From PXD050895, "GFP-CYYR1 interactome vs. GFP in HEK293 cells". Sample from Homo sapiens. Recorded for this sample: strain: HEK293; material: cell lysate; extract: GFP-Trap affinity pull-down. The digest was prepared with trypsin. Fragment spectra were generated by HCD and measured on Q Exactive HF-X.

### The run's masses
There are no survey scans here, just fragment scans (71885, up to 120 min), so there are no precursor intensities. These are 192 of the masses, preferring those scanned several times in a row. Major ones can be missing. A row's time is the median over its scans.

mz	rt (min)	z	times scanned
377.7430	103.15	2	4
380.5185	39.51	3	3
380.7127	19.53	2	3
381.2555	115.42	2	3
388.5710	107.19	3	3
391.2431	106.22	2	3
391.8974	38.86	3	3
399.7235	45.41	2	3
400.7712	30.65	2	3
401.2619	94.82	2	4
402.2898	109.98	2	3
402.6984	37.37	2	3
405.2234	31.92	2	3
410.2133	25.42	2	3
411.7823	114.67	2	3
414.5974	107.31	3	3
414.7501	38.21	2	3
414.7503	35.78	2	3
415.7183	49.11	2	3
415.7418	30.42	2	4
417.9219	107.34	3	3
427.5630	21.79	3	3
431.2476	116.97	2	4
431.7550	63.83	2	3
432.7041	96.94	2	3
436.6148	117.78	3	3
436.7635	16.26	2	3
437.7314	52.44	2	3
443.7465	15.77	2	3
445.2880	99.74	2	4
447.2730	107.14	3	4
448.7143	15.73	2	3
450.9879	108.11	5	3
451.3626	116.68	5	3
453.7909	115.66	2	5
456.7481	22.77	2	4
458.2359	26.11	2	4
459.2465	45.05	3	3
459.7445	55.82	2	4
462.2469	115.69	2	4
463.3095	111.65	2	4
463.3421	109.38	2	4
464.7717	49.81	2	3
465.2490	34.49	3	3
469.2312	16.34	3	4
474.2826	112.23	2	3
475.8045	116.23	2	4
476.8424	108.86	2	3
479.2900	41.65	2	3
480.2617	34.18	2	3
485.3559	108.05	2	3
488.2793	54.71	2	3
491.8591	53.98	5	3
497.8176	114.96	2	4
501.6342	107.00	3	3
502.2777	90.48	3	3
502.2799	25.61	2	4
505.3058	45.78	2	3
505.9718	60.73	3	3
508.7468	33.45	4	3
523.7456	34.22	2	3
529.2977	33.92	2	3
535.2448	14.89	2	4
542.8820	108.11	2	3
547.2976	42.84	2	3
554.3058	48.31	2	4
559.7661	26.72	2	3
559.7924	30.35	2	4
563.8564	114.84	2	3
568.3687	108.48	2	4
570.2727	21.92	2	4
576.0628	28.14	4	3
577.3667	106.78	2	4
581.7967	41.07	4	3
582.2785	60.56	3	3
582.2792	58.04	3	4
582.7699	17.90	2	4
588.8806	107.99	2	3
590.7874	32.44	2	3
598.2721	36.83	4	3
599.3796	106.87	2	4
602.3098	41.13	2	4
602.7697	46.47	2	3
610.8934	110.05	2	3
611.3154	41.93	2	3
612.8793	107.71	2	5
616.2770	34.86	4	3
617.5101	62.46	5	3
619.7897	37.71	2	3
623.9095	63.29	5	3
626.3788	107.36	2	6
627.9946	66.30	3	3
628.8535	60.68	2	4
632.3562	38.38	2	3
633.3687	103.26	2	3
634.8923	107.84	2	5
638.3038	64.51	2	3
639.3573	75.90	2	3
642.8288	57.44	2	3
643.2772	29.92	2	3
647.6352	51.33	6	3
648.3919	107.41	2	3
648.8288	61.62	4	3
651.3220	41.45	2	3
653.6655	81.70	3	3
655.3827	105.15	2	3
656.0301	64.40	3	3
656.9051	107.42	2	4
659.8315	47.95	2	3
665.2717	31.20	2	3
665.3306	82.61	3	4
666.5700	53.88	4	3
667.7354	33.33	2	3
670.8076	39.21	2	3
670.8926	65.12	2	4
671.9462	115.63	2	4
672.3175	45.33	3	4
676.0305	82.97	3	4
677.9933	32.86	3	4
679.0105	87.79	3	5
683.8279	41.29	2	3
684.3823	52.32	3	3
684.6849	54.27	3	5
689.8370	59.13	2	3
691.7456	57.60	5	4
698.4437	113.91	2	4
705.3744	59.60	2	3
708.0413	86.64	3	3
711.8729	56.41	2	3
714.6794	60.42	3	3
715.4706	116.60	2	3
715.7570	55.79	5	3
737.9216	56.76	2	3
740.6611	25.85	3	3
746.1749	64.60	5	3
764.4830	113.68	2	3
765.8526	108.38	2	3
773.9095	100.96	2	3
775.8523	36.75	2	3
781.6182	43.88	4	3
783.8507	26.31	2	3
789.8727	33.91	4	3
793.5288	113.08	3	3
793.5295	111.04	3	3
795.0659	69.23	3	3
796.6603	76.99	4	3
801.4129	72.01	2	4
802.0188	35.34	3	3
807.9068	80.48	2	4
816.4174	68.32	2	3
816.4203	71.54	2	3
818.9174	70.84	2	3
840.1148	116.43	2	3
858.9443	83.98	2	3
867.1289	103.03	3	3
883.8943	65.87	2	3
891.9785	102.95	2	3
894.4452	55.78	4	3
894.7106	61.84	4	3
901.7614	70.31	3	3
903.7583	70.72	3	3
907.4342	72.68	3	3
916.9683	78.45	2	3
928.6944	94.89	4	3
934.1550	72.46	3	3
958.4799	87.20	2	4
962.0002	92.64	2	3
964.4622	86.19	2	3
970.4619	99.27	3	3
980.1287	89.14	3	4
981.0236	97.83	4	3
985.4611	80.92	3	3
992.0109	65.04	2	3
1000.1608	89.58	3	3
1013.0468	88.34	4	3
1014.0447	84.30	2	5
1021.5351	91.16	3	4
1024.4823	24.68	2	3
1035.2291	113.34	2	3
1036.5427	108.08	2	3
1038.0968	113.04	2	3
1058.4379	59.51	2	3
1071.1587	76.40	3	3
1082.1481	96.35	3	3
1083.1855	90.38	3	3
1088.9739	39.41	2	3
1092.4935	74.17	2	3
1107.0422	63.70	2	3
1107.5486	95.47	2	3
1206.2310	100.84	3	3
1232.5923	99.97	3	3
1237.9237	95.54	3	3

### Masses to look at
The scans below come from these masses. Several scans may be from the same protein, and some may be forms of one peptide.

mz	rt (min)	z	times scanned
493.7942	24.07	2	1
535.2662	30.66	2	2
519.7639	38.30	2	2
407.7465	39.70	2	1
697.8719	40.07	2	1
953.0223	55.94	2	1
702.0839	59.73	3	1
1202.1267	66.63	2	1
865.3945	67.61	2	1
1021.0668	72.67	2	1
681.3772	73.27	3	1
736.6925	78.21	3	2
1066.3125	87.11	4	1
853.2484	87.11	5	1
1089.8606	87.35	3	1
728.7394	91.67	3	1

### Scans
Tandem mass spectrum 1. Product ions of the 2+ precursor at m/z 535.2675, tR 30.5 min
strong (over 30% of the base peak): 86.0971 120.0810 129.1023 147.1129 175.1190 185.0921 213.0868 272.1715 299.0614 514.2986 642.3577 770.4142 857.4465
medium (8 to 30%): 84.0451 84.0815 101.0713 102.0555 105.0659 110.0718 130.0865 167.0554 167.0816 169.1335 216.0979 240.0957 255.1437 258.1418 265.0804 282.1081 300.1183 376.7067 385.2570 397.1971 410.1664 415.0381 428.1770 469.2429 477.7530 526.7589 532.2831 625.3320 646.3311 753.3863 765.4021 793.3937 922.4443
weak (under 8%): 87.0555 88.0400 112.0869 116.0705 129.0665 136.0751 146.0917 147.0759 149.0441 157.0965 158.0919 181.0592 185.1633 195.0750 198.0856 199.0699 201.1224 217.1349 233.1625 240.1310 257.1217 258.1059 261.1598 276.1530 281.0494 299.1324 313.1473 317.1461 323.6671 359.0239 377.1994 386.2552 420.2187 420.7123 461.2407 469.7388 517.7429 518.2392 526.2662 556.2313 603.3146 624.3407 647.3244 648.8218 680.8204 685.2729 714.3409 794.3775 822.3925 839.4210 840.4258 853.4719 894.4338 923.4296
Peak assignments:
y1 175.1190
y2 272.1715
y3 385.2570
y4 514.2986
y5 642.3577
y6 770.4142
y7 857.4465
y8²⁺ 477.7530
b2 213.0868
b3 300.1183
b4 428.1770
b5 556.2313
b6 685.2729
y1-NH3 158.0919
y2-NH3 255.1437
y5-H2O 624.3407
y5-NH3 625.3320
y6-NH3 753.3863
y6-H2O²⁺ 376.7067
y6-NH3²⁺ 377.1994
y7-NH3 840.4258
y7-H2O²⁺ 420.2187
y7-NH3²⁺ 420.7123
y8-NH3²⁺ 469.2429
b2-H2O 195.0750
b3-H2O 282.1081
b4-H2O 410.1664
a1 88.0400
a2 185.0921
p-H2O²⁺ 526.2662
p-NH3²⁺ 526.7589
int. SQ-H2O 198.0856
int. SQ 216.0979
int. QE-H2O 240.0957
int. QQ 257.1217
int. QE 258.1059
imm. E-H2O 84.0451
imm. L/I 86.0971
imm. Q 101.0713
imm. E 102.0555
imm. R-NH3 112.0869
Peptide candidates:
* DPSQQELPR (secure)

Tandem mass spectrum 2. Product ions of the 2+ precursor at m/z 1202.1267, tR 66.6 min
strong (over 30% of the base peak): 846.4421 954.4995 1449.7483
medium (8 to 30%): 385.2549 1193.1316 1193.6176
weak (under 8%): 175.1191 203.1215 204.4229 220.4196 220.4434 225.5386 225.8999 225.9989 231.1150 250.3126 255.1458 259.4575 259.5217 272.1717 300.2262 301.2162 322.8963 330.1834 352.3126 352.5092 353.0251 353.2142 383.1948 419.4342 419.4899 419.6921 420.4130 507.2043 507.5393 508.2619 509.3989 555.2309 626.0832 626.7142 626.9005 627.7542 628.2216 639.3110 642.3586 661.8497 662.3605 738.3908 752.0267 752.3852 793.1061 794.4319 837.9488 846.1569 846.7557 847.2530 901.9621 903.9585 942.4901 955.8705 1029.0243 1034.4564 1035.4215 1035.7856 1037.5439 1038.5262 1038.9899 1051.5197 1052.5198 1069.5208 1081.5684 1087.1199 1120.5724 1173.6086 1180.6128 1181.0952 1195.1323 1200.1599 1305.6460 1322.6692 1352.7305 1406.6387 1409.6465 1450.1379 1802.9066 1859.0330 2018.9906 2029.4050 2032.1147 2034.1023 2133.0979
Relative to scan 1, this peptide measures about 1333.72 Da heavier. Recurring here: that scan's y1, y2, y3 and y5. Moved by the same mass: scan 1's b6 to 2018.9906 (b19 here).
Peak assignments:
y1 175.1191
y2 272.1717
y3 385.2549
y5 642.3586
y8 954.4995
y9 1069.5208
y11 1322.6692
y11²⁺ 661.8497
y15²⁺ 846.4421
y16²⁺ 903.9585
y19²⁺ 1037.5439
b2 231.1150
b3 330.1834
b11 1081.5684
b14 1449.7483
b19 2018.9906
y2-NH3 255.1458
y9-H2O 1051.5197
y11-NH3 1305.6460
y19-NH3²⁺ 1029.0243
a2 203.1215
p-H2O²⁺ 1193.1316
p-NH3²⁺ 1193.6176
int. PGLD 383.1948
y9-H2O M+1 1052.5198
Peptide candidates:
* MVVPGLDGAQIPRDPSQQELPR (secure)

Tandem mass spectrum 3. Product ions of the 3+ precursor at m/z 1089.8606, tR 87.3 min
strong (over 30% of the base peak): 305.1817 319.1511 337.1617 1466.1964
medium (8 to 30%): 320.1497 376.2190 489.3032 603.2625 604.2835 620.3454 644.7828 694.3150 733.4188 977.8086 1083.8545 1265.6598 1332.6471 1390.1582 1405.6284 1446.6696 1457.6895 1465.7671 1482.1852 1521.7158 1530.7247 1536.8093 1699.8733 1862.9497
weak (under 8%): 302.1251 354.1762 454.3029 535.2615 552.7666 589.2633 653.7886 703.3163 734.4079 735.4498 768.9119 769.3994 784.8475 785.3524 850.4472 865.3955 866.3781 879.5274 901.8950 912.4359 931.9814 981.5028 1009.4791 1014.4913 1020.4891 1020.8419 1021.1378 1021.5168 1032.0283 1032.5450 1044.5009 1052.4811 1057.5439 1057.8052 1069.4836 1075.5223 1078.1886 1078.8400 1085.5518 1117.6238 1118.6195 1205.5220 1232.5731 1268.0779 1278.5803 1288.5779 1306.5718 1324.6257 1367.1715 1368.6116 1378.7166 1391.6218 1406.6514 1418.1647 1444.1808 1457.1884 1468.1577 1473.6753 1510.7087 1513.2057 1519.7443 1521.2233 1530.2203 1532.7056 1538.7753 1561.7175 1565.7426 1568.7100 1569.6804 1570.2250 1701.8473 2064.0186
Peak assignments:
y3 305.1817
y4 376.2190
y5 489.3032
y6 620.3454
y7 733.4188
y25²⁺ 1367.1715
y27²⁺ 1466.1964
y27³⁺ 977.8086
y28²⁺ 1530.2203
y28³⁺ 1020.4891
y29²⁺ 1565.7426
b3 337.1617
b5 535.2615
b23²⁺ 1268.0779
b24²⁺ 1324.6257
b25²⁺ 1390.1582
b26²⁺ 1446.6696
b27²⁺ 1482.1852
b28²⁺ 1532.7056
y27-H2O²⁺ 1457.1884
y27-NH3²⁺ 1457.6895
y28-H2O²⁺ 1521.2233
y28-NH3²⁺ 1521.7158
b3-H2O 319.1511
b12-H2O 1205.5220
b12-H2O²⁺ 603.2625
b13-H2O 1306.5718
b13-H2O²⁺ 653.7886
b14-H2O 1405.6284
b14-H2O²⁺ 703.3163
b15-H2O 1568.7100
b15-NH3 1569.6804
b15-H2O²⁺ 784.8475
b15-NH3²⁺ 785.3524
b16-H2O²⁺ 866.3781
b17-H2O²⁺ 901.8950
b27-NH3²⁺ 1473.6753
p-H2O³⁺ 1083.8545
y28²⁺ M+1 1530.7247
Peptide candidates:
* HAQPTCP(+15.99)GAQLCTVYYASLNFRD(-18.01)IMLATGK (outside chance)

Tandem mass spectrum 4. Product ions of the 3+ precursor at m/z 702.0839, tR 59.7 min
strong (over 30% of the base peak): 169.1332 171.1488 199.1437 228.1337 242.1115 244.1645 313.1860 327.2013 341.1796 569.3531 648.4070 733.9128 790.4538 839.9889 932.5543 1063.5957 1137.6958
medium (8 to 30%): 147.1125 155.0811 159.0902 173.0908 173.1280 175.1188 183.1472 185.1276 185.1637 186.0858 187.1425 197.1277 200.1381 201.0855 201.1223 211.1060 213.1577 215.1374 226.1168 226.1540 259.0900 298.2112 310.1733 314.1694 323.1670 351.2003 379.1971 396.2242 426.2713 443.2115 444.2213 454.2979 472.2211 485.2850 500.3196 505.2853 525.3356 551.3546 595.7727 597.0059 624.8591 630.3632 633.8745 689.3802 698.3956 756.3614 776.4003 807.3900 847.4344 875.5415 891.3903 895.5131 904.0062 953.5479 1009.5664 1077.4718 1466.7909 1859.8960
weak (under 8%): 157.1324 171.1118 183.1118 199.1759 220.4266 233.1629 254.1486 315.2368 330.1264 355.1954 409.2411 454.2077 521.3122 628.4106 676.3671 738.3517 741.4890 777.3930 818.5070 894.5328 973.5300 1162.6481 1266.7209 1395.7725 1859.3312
Peak assignments:
y1 147.1125
y2 244.1645
y5 500.3196
y6 628.4106
y7 741.4890
y11 1137.6958
y11²⁺ 569.3531
y12 1266.7209
y12²⁺ 633.8745
y13 1395.7725
y13²⁺ 698.3956
y14²⁺ 733.9128
y15²⁺ 790.4538
y16²⁺ 839.9889
y17²⁺ 904.0062
y18²⁺ 953.5479
b2 199.1437
b3 298.2112
b4 426.2713
b5 525.3356
y2-H2O 226.1540
y12-H2O²⁺ 624.8591
y13-H2O²⁺ 689.3802
y17-NH3²⁺ 895.5131
b4-NH3 409.2411
a2 171.1488
int. LAE 314.1694
int. VVQ 327.2013
int. AEE 330.1264
int. LAEE 443.2115
Peptide candidates:
* VVVQVLAEEPEAVLKGAKPK (secure)
Probably co-isolated: SGPVMGGGLPPPPIK (2+, m/z 702.39): b3 242.1115, b4 341.1796, y4 454.2979, b5 472.2211, y5 551.3546, y6 648.4070, y8 818.5070, y10 932.5543, y11 1063.5957

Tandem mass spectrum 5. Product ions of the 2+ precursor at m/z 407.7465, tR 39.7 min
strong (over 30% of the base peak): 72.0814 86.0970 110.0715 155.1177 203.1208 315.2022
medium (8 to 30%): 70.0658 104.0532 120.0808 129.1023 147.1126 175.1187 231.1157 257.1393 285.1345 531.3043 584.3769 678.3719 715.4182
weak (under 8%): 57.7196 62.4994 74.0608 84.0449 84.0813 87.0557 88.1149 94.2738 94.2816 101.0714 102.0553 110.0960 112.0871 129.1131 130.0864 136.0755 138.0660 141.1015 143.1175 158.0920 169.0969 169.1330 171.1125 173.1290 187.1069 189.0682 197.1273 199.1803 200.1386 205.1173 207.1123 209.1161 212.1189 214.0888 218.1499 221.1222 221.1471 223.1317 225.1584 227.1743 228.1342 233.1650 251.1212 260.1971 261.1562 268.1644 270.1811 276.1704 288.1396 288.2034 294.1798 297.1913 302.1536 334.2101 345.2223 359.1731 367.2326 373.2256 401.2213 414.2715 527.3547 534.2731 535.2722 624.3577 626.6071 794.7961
Peak assignments:
y1 147.1126
y2 218.1499
y3 315.2022
y4 414.2715
y5 527.3547
y6 584.3769
y7 715.4182
b2 231.1157
b3 288.1396
b4 401.2213
y1-H2O 129.1023
y1-NH3 130.0864
y2-H2O 200.1386
y3-H2O 297.1913
a2 203.1208
a4 373.2256
int. PA-CO 141.1015
int. GL-CO 143.1175
int. PA 169.0969
int. VP-CO 169.1330
int. GL 171.1125
int. MG 189.0682
int. VP 197.1273
int. VPA 268.1644
int. GLV 270.1811
int. MGL 302.1536
int. GLVP 367.2326
imm. P 70.0658
imm. V 72.0814
imm. K-NH3 84.0813
imm. L/I 86.0970
imm. M 104.0532
Peptide candidates:
* VMGLVPAK (secure)

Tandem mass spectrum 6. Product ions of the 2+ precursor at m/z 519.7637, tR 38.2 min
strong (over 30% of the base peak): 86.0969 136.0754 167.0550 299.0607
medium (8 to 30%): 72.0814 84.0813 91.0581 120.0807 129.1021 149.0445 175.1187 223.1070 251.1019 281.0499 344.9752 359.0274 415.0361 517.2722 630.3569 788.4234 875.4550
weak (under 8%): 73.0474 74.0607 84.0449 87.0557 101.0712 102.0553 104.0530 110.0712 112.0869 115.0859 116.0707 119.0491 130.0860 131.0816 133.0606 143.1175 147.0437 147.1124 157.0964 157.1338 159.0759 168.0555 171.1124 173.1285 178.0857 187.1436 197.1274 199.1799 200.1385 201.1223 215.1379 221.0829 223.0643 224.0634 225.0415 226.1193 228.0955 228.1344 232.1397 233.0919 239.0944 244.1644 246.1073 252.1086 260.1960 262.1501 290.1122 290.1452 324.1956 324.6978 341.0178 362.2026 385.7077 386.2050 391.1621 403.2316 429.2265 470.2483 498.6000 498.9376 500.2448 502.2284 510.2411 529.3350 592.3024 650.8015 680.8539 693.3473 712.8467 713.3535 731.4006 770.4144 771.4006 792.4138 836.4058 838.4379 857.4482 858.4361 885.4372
Peak assignments:
y1 175.1187
y2 290.1452
y3 403.2316
y4 517.2722
y5 630.3569
y6 731.4006
y7 788.4234
y8 875.4550
b2 251.1019
y3-NH3 386.2050
y4-NH3 500.2448
y7-H2O 770.4144
y7-NH3 771.4006
y7-H2O²⁺ 385.7077
y8-H2O 857.4482
y8-NH3 858.4361
y8-H2O²⁺ 429.2265
b2-H2O 233.0919
b3-H2O 290.1122
b4-H2O 391.1621
a2 223.1070
int. GT-CO 131.0816
int. GT 159.0759
int. TL-CO 187.1436
int. TL-H2O 197.1274
int. LN-CO 200.1385
int. TL 215.1379
int. SGT-H2O 228.0955
int. LN 228.1344
int. SGT 246.1073
imm. T 74.0607
imm. L/I 86.0969
imm. N 87.0557
imm. R-NH3 112.0869
imm. Y 136.0754
Peptide candidates:
* YSGTLNLDR (secure)

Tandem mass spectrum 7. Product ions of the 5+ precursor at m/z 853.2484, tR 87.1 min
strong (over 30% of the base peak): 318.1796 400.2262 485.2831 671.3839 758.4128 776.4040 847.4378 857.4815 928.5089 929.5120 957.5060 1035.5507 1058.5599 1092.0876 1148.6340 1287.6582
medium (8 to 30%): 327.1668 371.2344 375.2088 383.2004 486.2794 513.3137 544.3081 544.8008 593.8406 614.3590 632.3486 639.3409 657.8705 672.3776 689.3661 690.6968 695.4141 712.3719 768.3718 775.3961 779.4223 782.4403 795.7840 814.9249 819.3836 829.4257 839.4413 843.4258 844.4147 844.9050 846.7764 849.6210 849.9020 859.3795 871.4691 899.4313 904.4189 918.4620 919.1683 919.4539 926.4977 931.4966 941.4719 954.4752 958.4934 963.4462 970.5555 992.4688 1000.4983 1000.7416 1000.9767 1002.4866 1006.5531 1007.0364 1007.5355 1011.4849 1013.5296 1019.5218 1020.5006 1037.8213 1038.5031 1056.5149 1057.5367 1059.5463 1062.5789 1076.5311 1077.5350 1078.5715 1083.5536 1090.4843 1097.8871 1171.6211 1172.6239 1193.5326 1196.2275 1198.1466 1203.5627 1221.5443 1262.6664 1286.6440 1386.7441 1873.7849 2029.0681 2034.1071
Peak assignments:
y3 400.2262
y4 513.3137
y5 614.3590
y6 671.3839
y7 758.4128
y8 857.4815
y9 970.5555
b6²⁺ 375.2088
b10²⁺ 544.3081
b11²⁺ 593.8406
b12²⁺ 657.8705
b14²⁺ 779.4223
b16²⁺ 871.4691
b18²⁺ 957.5060
b19²⁺ 1007.0364
b20²⁺ 1035.5507
b20³⁺ 690.6968
b21²⁺ 1092.0876
b22²⁺ 1148.6340
b26²⁺ 1386.7441
b37³⁺ 1287.6582
y3-NH3 383.2004
b19²⁺ M+1 1007.5355
Peptide candidates:
* RRHEGLPGLAVQWGAIGDVGILVETM(+15.99)STNDTIVSGTLPQR isolated at M+2 (favoured)
* RRHEGLPGLAVQWGAIGDVGILVETM(+15.99)STN(+0.98)DTIVSGTLPQR isolated at M+1 (outside chance)
Deamidation and a 13C precursor both add about 1 Da.

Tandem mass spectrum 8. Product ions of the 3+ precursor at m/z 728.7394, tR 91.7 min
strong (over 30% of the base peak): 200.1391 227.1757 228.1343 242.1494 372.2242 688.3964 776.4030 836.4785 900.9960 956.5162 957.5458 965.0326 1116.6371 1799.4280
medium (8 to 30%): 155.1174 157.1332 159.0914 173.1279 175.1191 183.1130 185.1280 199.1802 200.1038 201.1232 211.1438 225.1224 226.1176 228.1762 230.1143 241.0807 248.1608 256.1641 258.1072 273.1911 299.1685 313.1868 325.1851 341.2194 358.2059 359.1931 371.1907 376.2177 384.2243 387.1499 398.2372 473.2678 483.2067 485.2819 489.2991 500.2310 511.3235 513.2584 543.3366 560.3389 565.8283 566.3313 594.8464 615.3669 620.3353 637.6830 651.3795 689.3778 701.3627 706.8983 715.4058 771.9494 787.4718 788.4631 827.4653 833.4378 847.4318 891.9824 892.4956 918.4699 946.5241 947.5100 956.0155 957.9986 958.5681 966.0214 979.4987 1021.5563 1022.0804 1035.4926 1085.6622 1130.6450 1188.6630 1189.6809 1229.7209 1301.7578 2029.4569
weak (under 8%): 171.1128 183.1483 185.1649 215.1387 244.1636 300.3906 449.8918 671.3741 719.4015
Peak assignments:
y2 248.1608
y3 376.2177
y4 489.2991
y5 560.3389
y6 688.3964
y7 787.4718
y10 1085.6622
y10²⁺ 543.3366
y11 1188.6630
y11²⁺ 594.8464
y12 1301.7578
y12²⁺ 651.3795
y13²⁺ 715.4058
y14²⁺ 771.9494
y15²⁺ 836.4785
y16²⁺ 900.9960
y17²⁺ 965.0326
y18²⁺ 1021.5563
b3 256.1641
b4 384.2243
b5 513.2584
y3-H2O 358.2059
y3-NH3 359.1931
y6-NH3 671.3741
y13-NH3²⁺ 706.8983
y15-H2O²⁺ 827.4653
y16-H2O²⁺ 891.9824
y16-NH3²⁺ 892.4956
y17-H2O²⁺ 956.0155
y17-NH3²⁺ 956.5162
b9-NH3 979.4987
int. VQA 299.1685
int. ALQ 313.1868
int. LQE 371.1907
int. QEE 387.1499
int. LQEE 500.2310
Peptide candidates:
* AALQEELQLCKGLVQALQTK (secure)
Probably co-isolated: NIIGLLNVFTPQK (2+, m/z 728.93): b2 228.1343, b3 341.2194, y3 372.2242, b4 398.2372, y4 473.2678, b5 511.3235, y5 620.3353, y6 719.4015, y10 1116.6371, y11 1229.7209

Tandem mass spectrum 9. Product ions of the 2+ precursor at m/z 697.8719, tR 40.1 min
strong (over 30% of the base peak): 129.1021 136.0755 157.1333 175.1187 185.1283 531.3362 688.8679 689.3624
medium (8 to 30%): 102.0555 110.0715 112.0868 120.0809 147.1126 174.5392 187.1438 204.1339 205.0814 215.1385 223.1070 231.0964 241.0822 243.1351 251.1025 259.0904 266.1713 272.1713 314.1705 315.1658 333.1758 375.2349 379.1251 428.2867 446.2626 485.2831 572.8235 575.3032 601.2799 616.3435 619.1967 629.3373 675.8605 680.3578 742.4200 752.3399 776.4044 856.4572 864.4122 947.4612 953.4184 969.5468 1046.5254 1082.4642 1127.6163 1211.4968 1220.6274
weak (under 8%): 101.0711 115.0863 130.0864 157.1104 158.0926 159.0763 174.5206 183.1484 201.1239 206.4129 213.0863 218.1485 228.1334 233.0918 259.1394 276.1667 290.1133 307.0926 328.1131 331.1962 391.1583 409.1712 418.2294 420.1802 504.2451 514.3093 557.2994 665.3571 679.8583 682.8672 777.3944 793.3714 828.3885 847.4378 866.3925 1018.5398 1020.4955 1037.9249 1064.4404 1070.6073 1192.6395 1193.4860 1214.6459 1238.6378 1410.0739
Peak assignments:
y1 175.1187
y2 276.1667
y3 375.2349
y4 531.3362
y10²⁺ 572.8235
y11²⁺ 616.3435
b2 251.1025
b4 409.1712
b8 864.4122
b11 1220.6274
y1-NH3 158.0926
y2-NH3 259.1394
y4-NH3 514.3093
y5-NH3 629.3373
y6-NH3 742.4200
y7-NH3 856.4572
y8-NH3 969.5468
y10-NH3 1127.6163
y11-NH3 1214.6459
b2-H2O 233.0918
b3-H2O 290.1133
b4-H2O 391.1583
b5-H2O 504.2451
a2 223.1070
a11 1192.6395
p-H2O²⁺ 688.8679
p-NH3²⁺ 689.3624
imm. R-NH3 112.0868
imm. Y 136.0755
Peptide candidates:
* YSGTLNLDRVTR (secure)

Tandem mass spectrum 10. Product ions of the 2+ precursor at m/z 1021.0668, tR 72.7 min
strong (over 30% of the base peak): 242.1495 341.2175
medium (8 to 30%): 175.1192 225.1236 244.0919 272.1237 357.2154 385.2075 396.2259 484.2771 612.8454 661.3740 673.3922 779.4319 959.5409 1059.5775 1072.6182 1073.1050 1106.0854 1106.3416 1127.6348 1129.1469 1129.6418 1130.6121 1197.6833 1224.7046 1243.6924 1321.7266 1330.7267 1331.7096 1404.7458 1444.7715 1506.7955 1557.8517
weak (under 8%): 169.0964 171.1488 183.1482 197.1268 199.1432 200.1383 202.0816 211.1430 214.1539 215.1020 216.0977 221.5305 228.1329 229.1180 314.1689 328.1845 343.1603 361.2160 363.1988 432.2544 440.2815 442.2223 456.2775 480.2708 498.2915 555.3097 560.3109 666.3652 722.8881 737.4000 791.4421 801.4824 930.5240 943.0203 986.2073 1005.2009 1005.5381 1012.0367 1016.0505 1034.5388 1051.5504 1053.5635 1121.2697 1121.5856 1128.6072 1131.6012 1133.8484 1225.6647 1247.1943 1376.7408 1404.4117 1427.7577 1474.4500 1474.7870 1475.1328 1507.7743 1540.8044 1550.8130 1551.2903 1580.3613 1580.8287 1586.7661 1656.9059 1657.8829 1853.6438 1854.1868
Peak assignments:
y1 175.1192
y3 361.2160
y4 432.2544
y5 560.3109
y6 673.3922
y7 801.4824
y8 930.5240
y9 1059.5775
y10 1130.6121
y11 1243.6924
y12 1330.7267
y13 1444.7715
y13²⁺ 722.8881
y14 1557.8517
y14²⁺ 779.4319
y15 1656.9059
y17²⁺ 943.0203
b3 272.1237
b4 385.2075
b5 484.2771
y13-NH3 1427.7577
y14-NH3 1540.8044
a5 456.2775
int. LAE 314.1689
int. VDL 328.1845
int. LVLN 440.2815
Peptide candidates:
* GVDLVLNSLAEEKLQASVR (secure)

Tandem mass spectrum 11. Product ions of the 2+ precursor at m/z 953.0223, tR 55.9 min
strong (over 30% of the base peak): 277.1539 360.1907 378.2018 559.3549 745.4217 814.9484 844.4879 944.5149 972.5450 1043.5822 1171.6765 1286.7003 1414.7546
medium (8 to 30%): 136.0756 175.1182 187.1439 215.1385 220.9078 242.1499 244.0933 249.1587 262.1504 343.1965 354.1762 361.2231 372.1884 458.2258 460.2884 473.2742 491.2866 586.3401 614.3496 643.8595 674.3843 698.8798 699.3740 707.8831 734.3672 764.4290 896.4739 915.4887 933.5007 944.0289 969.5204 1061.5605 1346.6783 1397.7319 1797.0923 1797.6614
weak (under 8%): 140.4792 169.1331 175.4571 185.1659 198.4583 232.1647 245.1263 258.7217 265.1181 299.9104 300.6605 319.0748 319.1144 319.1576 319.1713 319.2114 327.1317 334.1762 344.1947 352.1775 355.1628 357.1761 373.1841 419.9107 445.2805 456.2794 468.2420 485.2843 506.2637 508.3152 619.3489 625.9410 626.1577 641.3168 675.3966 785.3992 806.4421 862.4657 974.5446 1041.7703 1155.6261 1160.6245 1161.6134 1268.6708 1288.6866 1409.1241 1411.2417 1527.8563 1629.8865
Peak assignments:
y1 175.1182
y2 262.1504
y3 361.2231
y4 460.2884
y5 559.3549
y6 674.3843
y7 745.4217
y8 844.4879
y9 972.5450
y10 1043.5822
y11 1171.6765
y11²⁺ 586.3401
y12 1286.7003
y12²⁺ 643.8595
y13 1414.7546
y13²⁺ 707.8831
y14 1527.8563
y14²⁺ 764.4290
y15²⁺ 814.9484
y16²⁺ 896.4739
b2 277.1539
b3 378.2018
b4 491.2866
b5 619.3489
b6 734.3672
b7 862.4657
b8 933.5007
b9 1061.5605
b10 1160.6245
b12 1346.6783
y2-NH3 245.1263
y3-NH3 344.1947
y13-NH3 1397.7319
y13-H2O²⁺ 698.8798
y13-NH3²⁺ 699.3740
y15-NH3²⁺ 806.4421
b3-H2O 360.1907
b4-H2O 473.2742
b8-H2O 915.4887
a2 249.1587
p-H2O²⁺ 944.0289
p-NH3²⁺ 944.5149
int. TL-CO 187.1439
int. TL 215.1385
int. LQ 242.1499
int. QD 244.0933
int. YT 265.1181
int. TLQ 343.1965
int. LQD 357.1761
int. QDK 372.1884
int. TLQD 458.2258
int. YTLQ 506.2637
imm. Y 136.0756
Peptide candidates:
* LYTLQDKAQVADVVVSR (secure)

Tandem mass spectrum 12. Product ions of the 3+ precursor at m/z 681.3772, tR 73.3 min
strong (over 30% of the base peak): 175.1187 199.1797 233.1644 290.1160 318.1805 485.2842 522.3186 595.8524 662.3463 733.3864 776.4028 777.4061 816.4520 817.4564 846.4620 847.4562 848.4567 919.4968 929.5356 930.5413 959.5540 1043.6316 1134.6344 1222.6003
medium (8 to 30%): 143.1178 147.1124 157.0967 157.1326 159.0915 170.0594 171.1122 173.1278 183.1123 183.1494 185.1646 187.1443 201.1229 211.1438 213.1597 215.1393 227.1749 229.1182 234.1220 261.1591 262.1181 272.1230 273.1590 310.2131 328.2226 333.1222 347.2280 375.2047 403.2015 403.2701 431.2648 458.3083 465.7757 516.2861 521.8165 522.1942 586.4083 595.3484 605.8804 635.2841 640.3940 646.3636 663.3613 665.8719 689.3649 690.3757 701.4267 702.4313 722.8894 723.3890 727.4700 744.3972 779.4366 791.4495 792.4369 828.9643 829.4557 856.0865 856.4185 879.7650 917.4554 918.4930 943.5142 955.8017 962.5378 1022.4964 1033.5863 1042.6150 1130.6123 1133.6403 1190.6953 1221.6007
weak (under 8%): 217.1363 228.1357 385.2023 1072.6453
Peak assignments:
y1 175.1187
y8 930.5413
y8²⁺ 465.7757
y10 1130.6123
y12²⁺ 665.8719
y13²⁺ 723.3890
y15²⁺ 829.4557
y17²⁺ 943.5142
b2 157.0967
b3 272.1230
b4 385.2023
b14-NH3²⁺ 733.3864
Peptide candidates:
* GVDLVLN(+0.98)SLAEEKLQASVR (outside chance)
* GVDLVLNSLAEEKLQASVR isolated at M+1 (outside chance)
Deamidation and a 13C precursor both add about 1 Da.

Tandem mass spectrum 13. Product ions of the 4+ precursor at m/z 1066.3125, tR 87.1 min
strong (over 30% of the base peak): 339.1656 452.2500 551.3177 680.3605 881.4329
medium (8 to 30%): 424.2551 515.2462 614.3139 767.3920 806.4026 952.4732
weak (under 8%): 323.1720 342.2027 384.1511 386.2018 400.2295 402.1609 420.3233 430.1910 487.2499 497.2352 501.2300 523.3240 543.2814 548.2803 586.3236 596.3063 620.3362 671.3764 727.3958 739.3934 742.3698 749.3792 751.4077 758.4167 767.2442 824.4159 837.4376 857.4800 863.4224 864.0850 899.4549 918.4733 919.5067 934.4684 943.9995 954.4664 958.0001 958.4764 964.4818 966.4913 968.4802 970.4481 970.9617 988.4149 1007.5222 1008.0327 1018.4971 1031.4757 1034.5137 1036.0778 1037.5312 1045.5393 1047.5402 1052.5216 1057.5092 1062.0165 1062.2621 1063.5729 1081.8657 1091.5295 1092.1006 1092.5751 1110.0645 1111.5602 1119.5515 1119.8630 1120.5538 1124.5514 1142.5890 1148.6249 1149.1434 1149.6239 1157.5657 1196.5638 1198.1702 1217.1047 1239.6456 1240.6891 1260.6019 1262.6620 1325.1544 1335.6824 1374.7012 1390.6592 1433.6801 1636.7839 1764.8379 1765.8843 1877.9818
Peak assignments:
y3 400.2295
y6 671.3764
y7 758.4167
y8 857.4800
b8²⁺ 452.2500
b21²⁺ 1092.1006
b22²⁺ 1148.6249
b23²⁺ 1198.1702
Peptide candidates:
* RRHEGLPGLAVQWGAIGDVGILVETM(+15.99)STNDTIVSGTLPQR isolated at M+2 (uncertain)

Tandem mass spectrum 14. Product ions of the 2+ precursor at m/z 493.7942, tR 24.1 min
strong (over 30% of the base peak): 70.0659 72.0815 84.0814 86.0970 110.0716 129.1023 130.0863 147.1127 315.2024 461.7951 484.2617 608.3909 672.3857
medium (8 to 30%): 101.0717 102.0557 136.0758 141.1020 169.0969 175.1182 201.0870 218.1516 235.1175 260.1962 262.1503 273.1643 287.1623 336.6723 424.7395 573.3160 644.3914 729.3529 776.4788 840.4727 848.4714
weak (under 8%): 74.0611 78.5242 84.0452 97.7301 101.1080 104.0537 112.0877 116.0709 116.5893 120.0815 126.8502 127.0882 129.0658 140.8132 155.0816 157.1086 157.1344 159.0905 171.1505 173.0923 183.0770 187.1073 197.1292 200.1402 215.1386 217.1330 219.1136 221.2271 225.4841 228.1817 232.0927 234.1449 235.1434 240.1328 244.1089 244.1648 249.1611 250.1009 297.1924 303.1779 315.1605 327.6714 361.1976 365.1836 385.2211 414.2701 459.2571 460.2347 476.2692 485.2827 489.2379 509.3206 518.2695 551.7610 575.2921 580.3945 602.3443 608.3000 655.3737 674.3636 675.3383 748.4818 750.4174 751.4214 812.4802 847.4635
Against scan 5, this peptide measures about 172.10 Da heavier. Recurring here: scan 5's y1, y2, y3 and y4. Shifted by that mass: scan 5's b3 to 460.2347 (b4 here), b4 to 573.3160 (b5 here).
Peak assignments:
y1 147.1127
y2 218.1516
y3 315.2024
y4 414.2701
b4 460.2347
b5 573.3160
b5²⁺ 287.1623
b6 672.3857
b7²⁺ 385.2211
b8 840.4727
y1-H2O 129.1023
y1-NH3 130.0863
y2-H2O 200.1402
y3-H2O 297.1924
b5-CH4SO 509.3206
b6-CH4SO 608.3909
b7-H2O 751.4214
b8-CH4SO 776.4788
a2 228.1817
a6 644.3914
a8 812.4802
p-CH4SO²⁺ 461.7951
p-NH3²⁺ 485.2827
int. PA-CO 141.1020
int. PA 169.0969
int. VP 197.1292
imm. P 70.0659
imm. V 72.0815
imm. K-NH3 84.0814
imm. L/I 86.0970
imm. K 101.1080
imm. M 104.0537
imm. R-NH3 112.0877
Peptide candidates:
* RVM(+15.99)GLVPAK (secure)

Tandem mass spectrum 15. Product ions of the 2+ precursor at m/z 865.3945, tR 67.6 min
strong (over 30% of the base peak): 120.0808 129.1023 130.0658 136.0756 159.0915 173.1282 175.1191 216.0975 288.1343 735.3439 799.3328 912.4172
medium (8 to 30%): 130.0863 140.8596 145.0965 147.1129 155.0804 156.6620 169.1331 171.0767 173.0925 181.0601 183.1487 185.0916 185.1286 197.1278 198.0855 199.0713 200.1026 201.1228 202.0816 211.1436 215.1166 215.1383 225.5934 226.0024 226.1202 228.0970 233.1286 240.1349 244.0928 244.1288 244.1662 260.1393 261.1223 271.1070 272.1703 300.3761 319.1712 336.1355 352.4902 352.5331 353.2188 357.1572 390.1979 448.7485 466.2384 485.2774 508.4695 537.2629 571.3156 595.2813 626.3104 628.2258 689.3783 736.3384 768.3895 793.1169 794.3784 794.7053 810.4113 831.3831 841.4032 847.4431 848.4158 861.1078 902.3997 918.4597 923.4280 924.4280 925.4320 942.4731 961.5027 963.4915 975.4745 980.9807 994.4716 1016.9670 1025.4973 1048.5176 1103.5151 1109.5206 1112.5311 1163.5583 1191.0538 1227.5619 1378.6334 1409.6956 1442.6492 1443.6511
Peak assignments:
y1 175.1191
y3 319.1712
y4 466.2384
y5 595.2813
y7 799.3328
y8 912.4172
y9 1025.4973
y10 1112.5311
y11 1227.5619
y13 1442.6492
b2 288.1343
y2-NH3 215.1166
y8-CH4SO 848.4158
y9-CH4SO 961.5027
y11-CH4SO 1163.5583
b3-H2O 357.1572
a2 260.1393
imm. F 120.0808
imm. W 159.0915
y13 M+1 1443.6511
Peptide candidates:
* WTSQDSLLGM(+15.99)EFSGR (secure)

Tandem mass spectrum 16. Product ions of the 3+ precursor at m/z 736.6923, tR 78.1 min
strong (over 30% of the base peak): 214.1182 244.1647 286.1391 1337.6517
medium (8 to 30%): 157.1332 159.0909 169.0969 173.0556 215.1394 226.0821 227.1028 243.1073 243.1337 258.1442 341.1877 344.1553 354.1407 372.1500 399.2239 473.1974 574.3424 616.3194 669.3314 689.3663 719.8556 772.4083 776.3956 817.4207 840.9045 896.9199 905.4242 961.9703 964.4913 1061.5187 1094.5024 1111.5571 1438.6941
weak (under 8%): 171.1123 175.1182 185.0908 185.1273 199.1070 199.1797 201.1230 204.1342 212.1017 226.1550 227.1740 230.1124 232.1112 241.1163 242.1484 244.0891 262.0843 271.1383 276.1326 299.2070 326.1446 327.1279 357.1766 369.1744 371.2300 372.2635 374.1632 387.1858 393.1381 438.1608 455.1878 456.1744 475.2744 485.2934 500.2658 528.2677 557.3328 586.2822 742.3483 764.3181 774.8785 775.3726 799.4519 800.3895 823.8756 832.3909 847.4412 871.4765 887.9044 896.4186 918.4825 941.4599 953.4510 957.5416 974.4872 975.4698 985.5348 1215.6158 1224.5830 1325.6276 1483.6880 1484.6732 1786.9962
Peak assignments:
y2 244.1647
y3 372.2635
y4 475.2744
y5 574.3424
y6 689.3663
y7 817.4207
y8 964.4913
y9 1111.5571
y11 1337.6517
y11²⁺ 669.3314
y12 1438.6941
y12²⁺ 719.8556
y14²⁺ 840.9045
y15²⁺ 905.4242
y16²⁺ 961.9703
b2 173.0556
b3 286.1391
b4 399.2239
b5 528.2677
y2-H2O 226.1550
y7-NH3 800.3895
y13-H2O²⁺ 774.8785
y13-NH3²⁺ 775.3726
y14-NH3²⁺ 832.3909
y15-H2O²⁺ 896.4186
y15-NH3²⁺ 896.9199
y16-NH3²⁺ 953.4510
a3 258.1442
a4 371.2300
int. GL 171.1123
int. TP 199.1070
int. LL-CO 199.1797
int. QT-H2O 212.1017
int. LE-CO 215.1394
int. PE 227.1028
int. LL 227.1740
int. QT 230.1124
int. CK 232.1112
int. NQ 243.1073
int. LE 243.1337
int. FQ 276.1326
int. NQT-H2O 326.1446
int. NQT 344.1553
int. ENQ-H2O 354.1407
int. LEN 357.1766
int. ENQ 372.1500
int. ENQT 473.1974
Peptide candidates:
* DGLLENQTPEFFQDVCKPK (secure)

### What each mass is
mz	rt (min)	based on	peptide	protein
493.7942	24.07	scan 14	RVM(+15.99)GLVPAK	FASN
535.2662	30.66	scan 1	DPSQQELPR	FASN
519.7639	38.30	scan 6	YSGTLNLDR	FASN
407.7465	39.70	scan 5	VMGLVPAK	FASN
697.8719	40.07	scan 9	YSGTLNLDRVTR	FASN
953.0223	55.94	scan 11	LYTLQDKAQVADVVVSR	FASN
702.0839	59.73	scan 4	VVVQVLAEEPEAVLKGAKPK	FASN
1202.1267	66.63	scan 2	MVVPGLDGAQIPRDPSQQELPR	FASN
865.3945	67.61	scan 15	WTSQDSLLGM(+15.99)EFSGR	FASN
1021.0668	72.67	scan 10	GVDLVLNSLAEEKLQASVR	FASN
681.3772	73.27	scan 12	GVDLVLN(+0.98)SLAEEKLQASVR (only a guess)	FASN, if the peptide is right
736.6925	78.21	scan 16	DGLLENQTPEFFQDVCKPK	FASN
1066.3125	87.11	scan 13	RRHEGLPGLAVQWGAIGDVGILVETM(+15.99)STNDTIVSGTLPQR isolated at M+2 (uncertain)	FASN, if the peptide is right
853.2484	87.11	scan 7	RRHEGLPGLAVQWGAIGDVGILVETM(+15.99)STNDTIVSGTLPQR isolated at M+2 (uncertain)	FASN
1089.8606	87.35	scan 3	HAQPTCP(+15.99)GAQLCTVYYASLNFRD(-18.01)IMLATGK (only a guess)	FASN, if the peptide is right
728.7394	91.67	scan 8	AALQEELQLCKGLVQALQTK	FASN

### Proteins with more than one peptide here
- Scans 1, 2, 4, 5, 6, 7, 8, 9, 10, 11, 14, 15 and 16: 13 peptides of Fatty acid synthase (FASN, P49327). These scans cover residues 1066-1082, 1132-1151, 1159-1180, 1592-1606, 1612-1620, 1740-1758, 1852-1871, 1977-2007 and 2048-2087 of its 2511 residues. Scans 3, 12 and 13 may belong here too.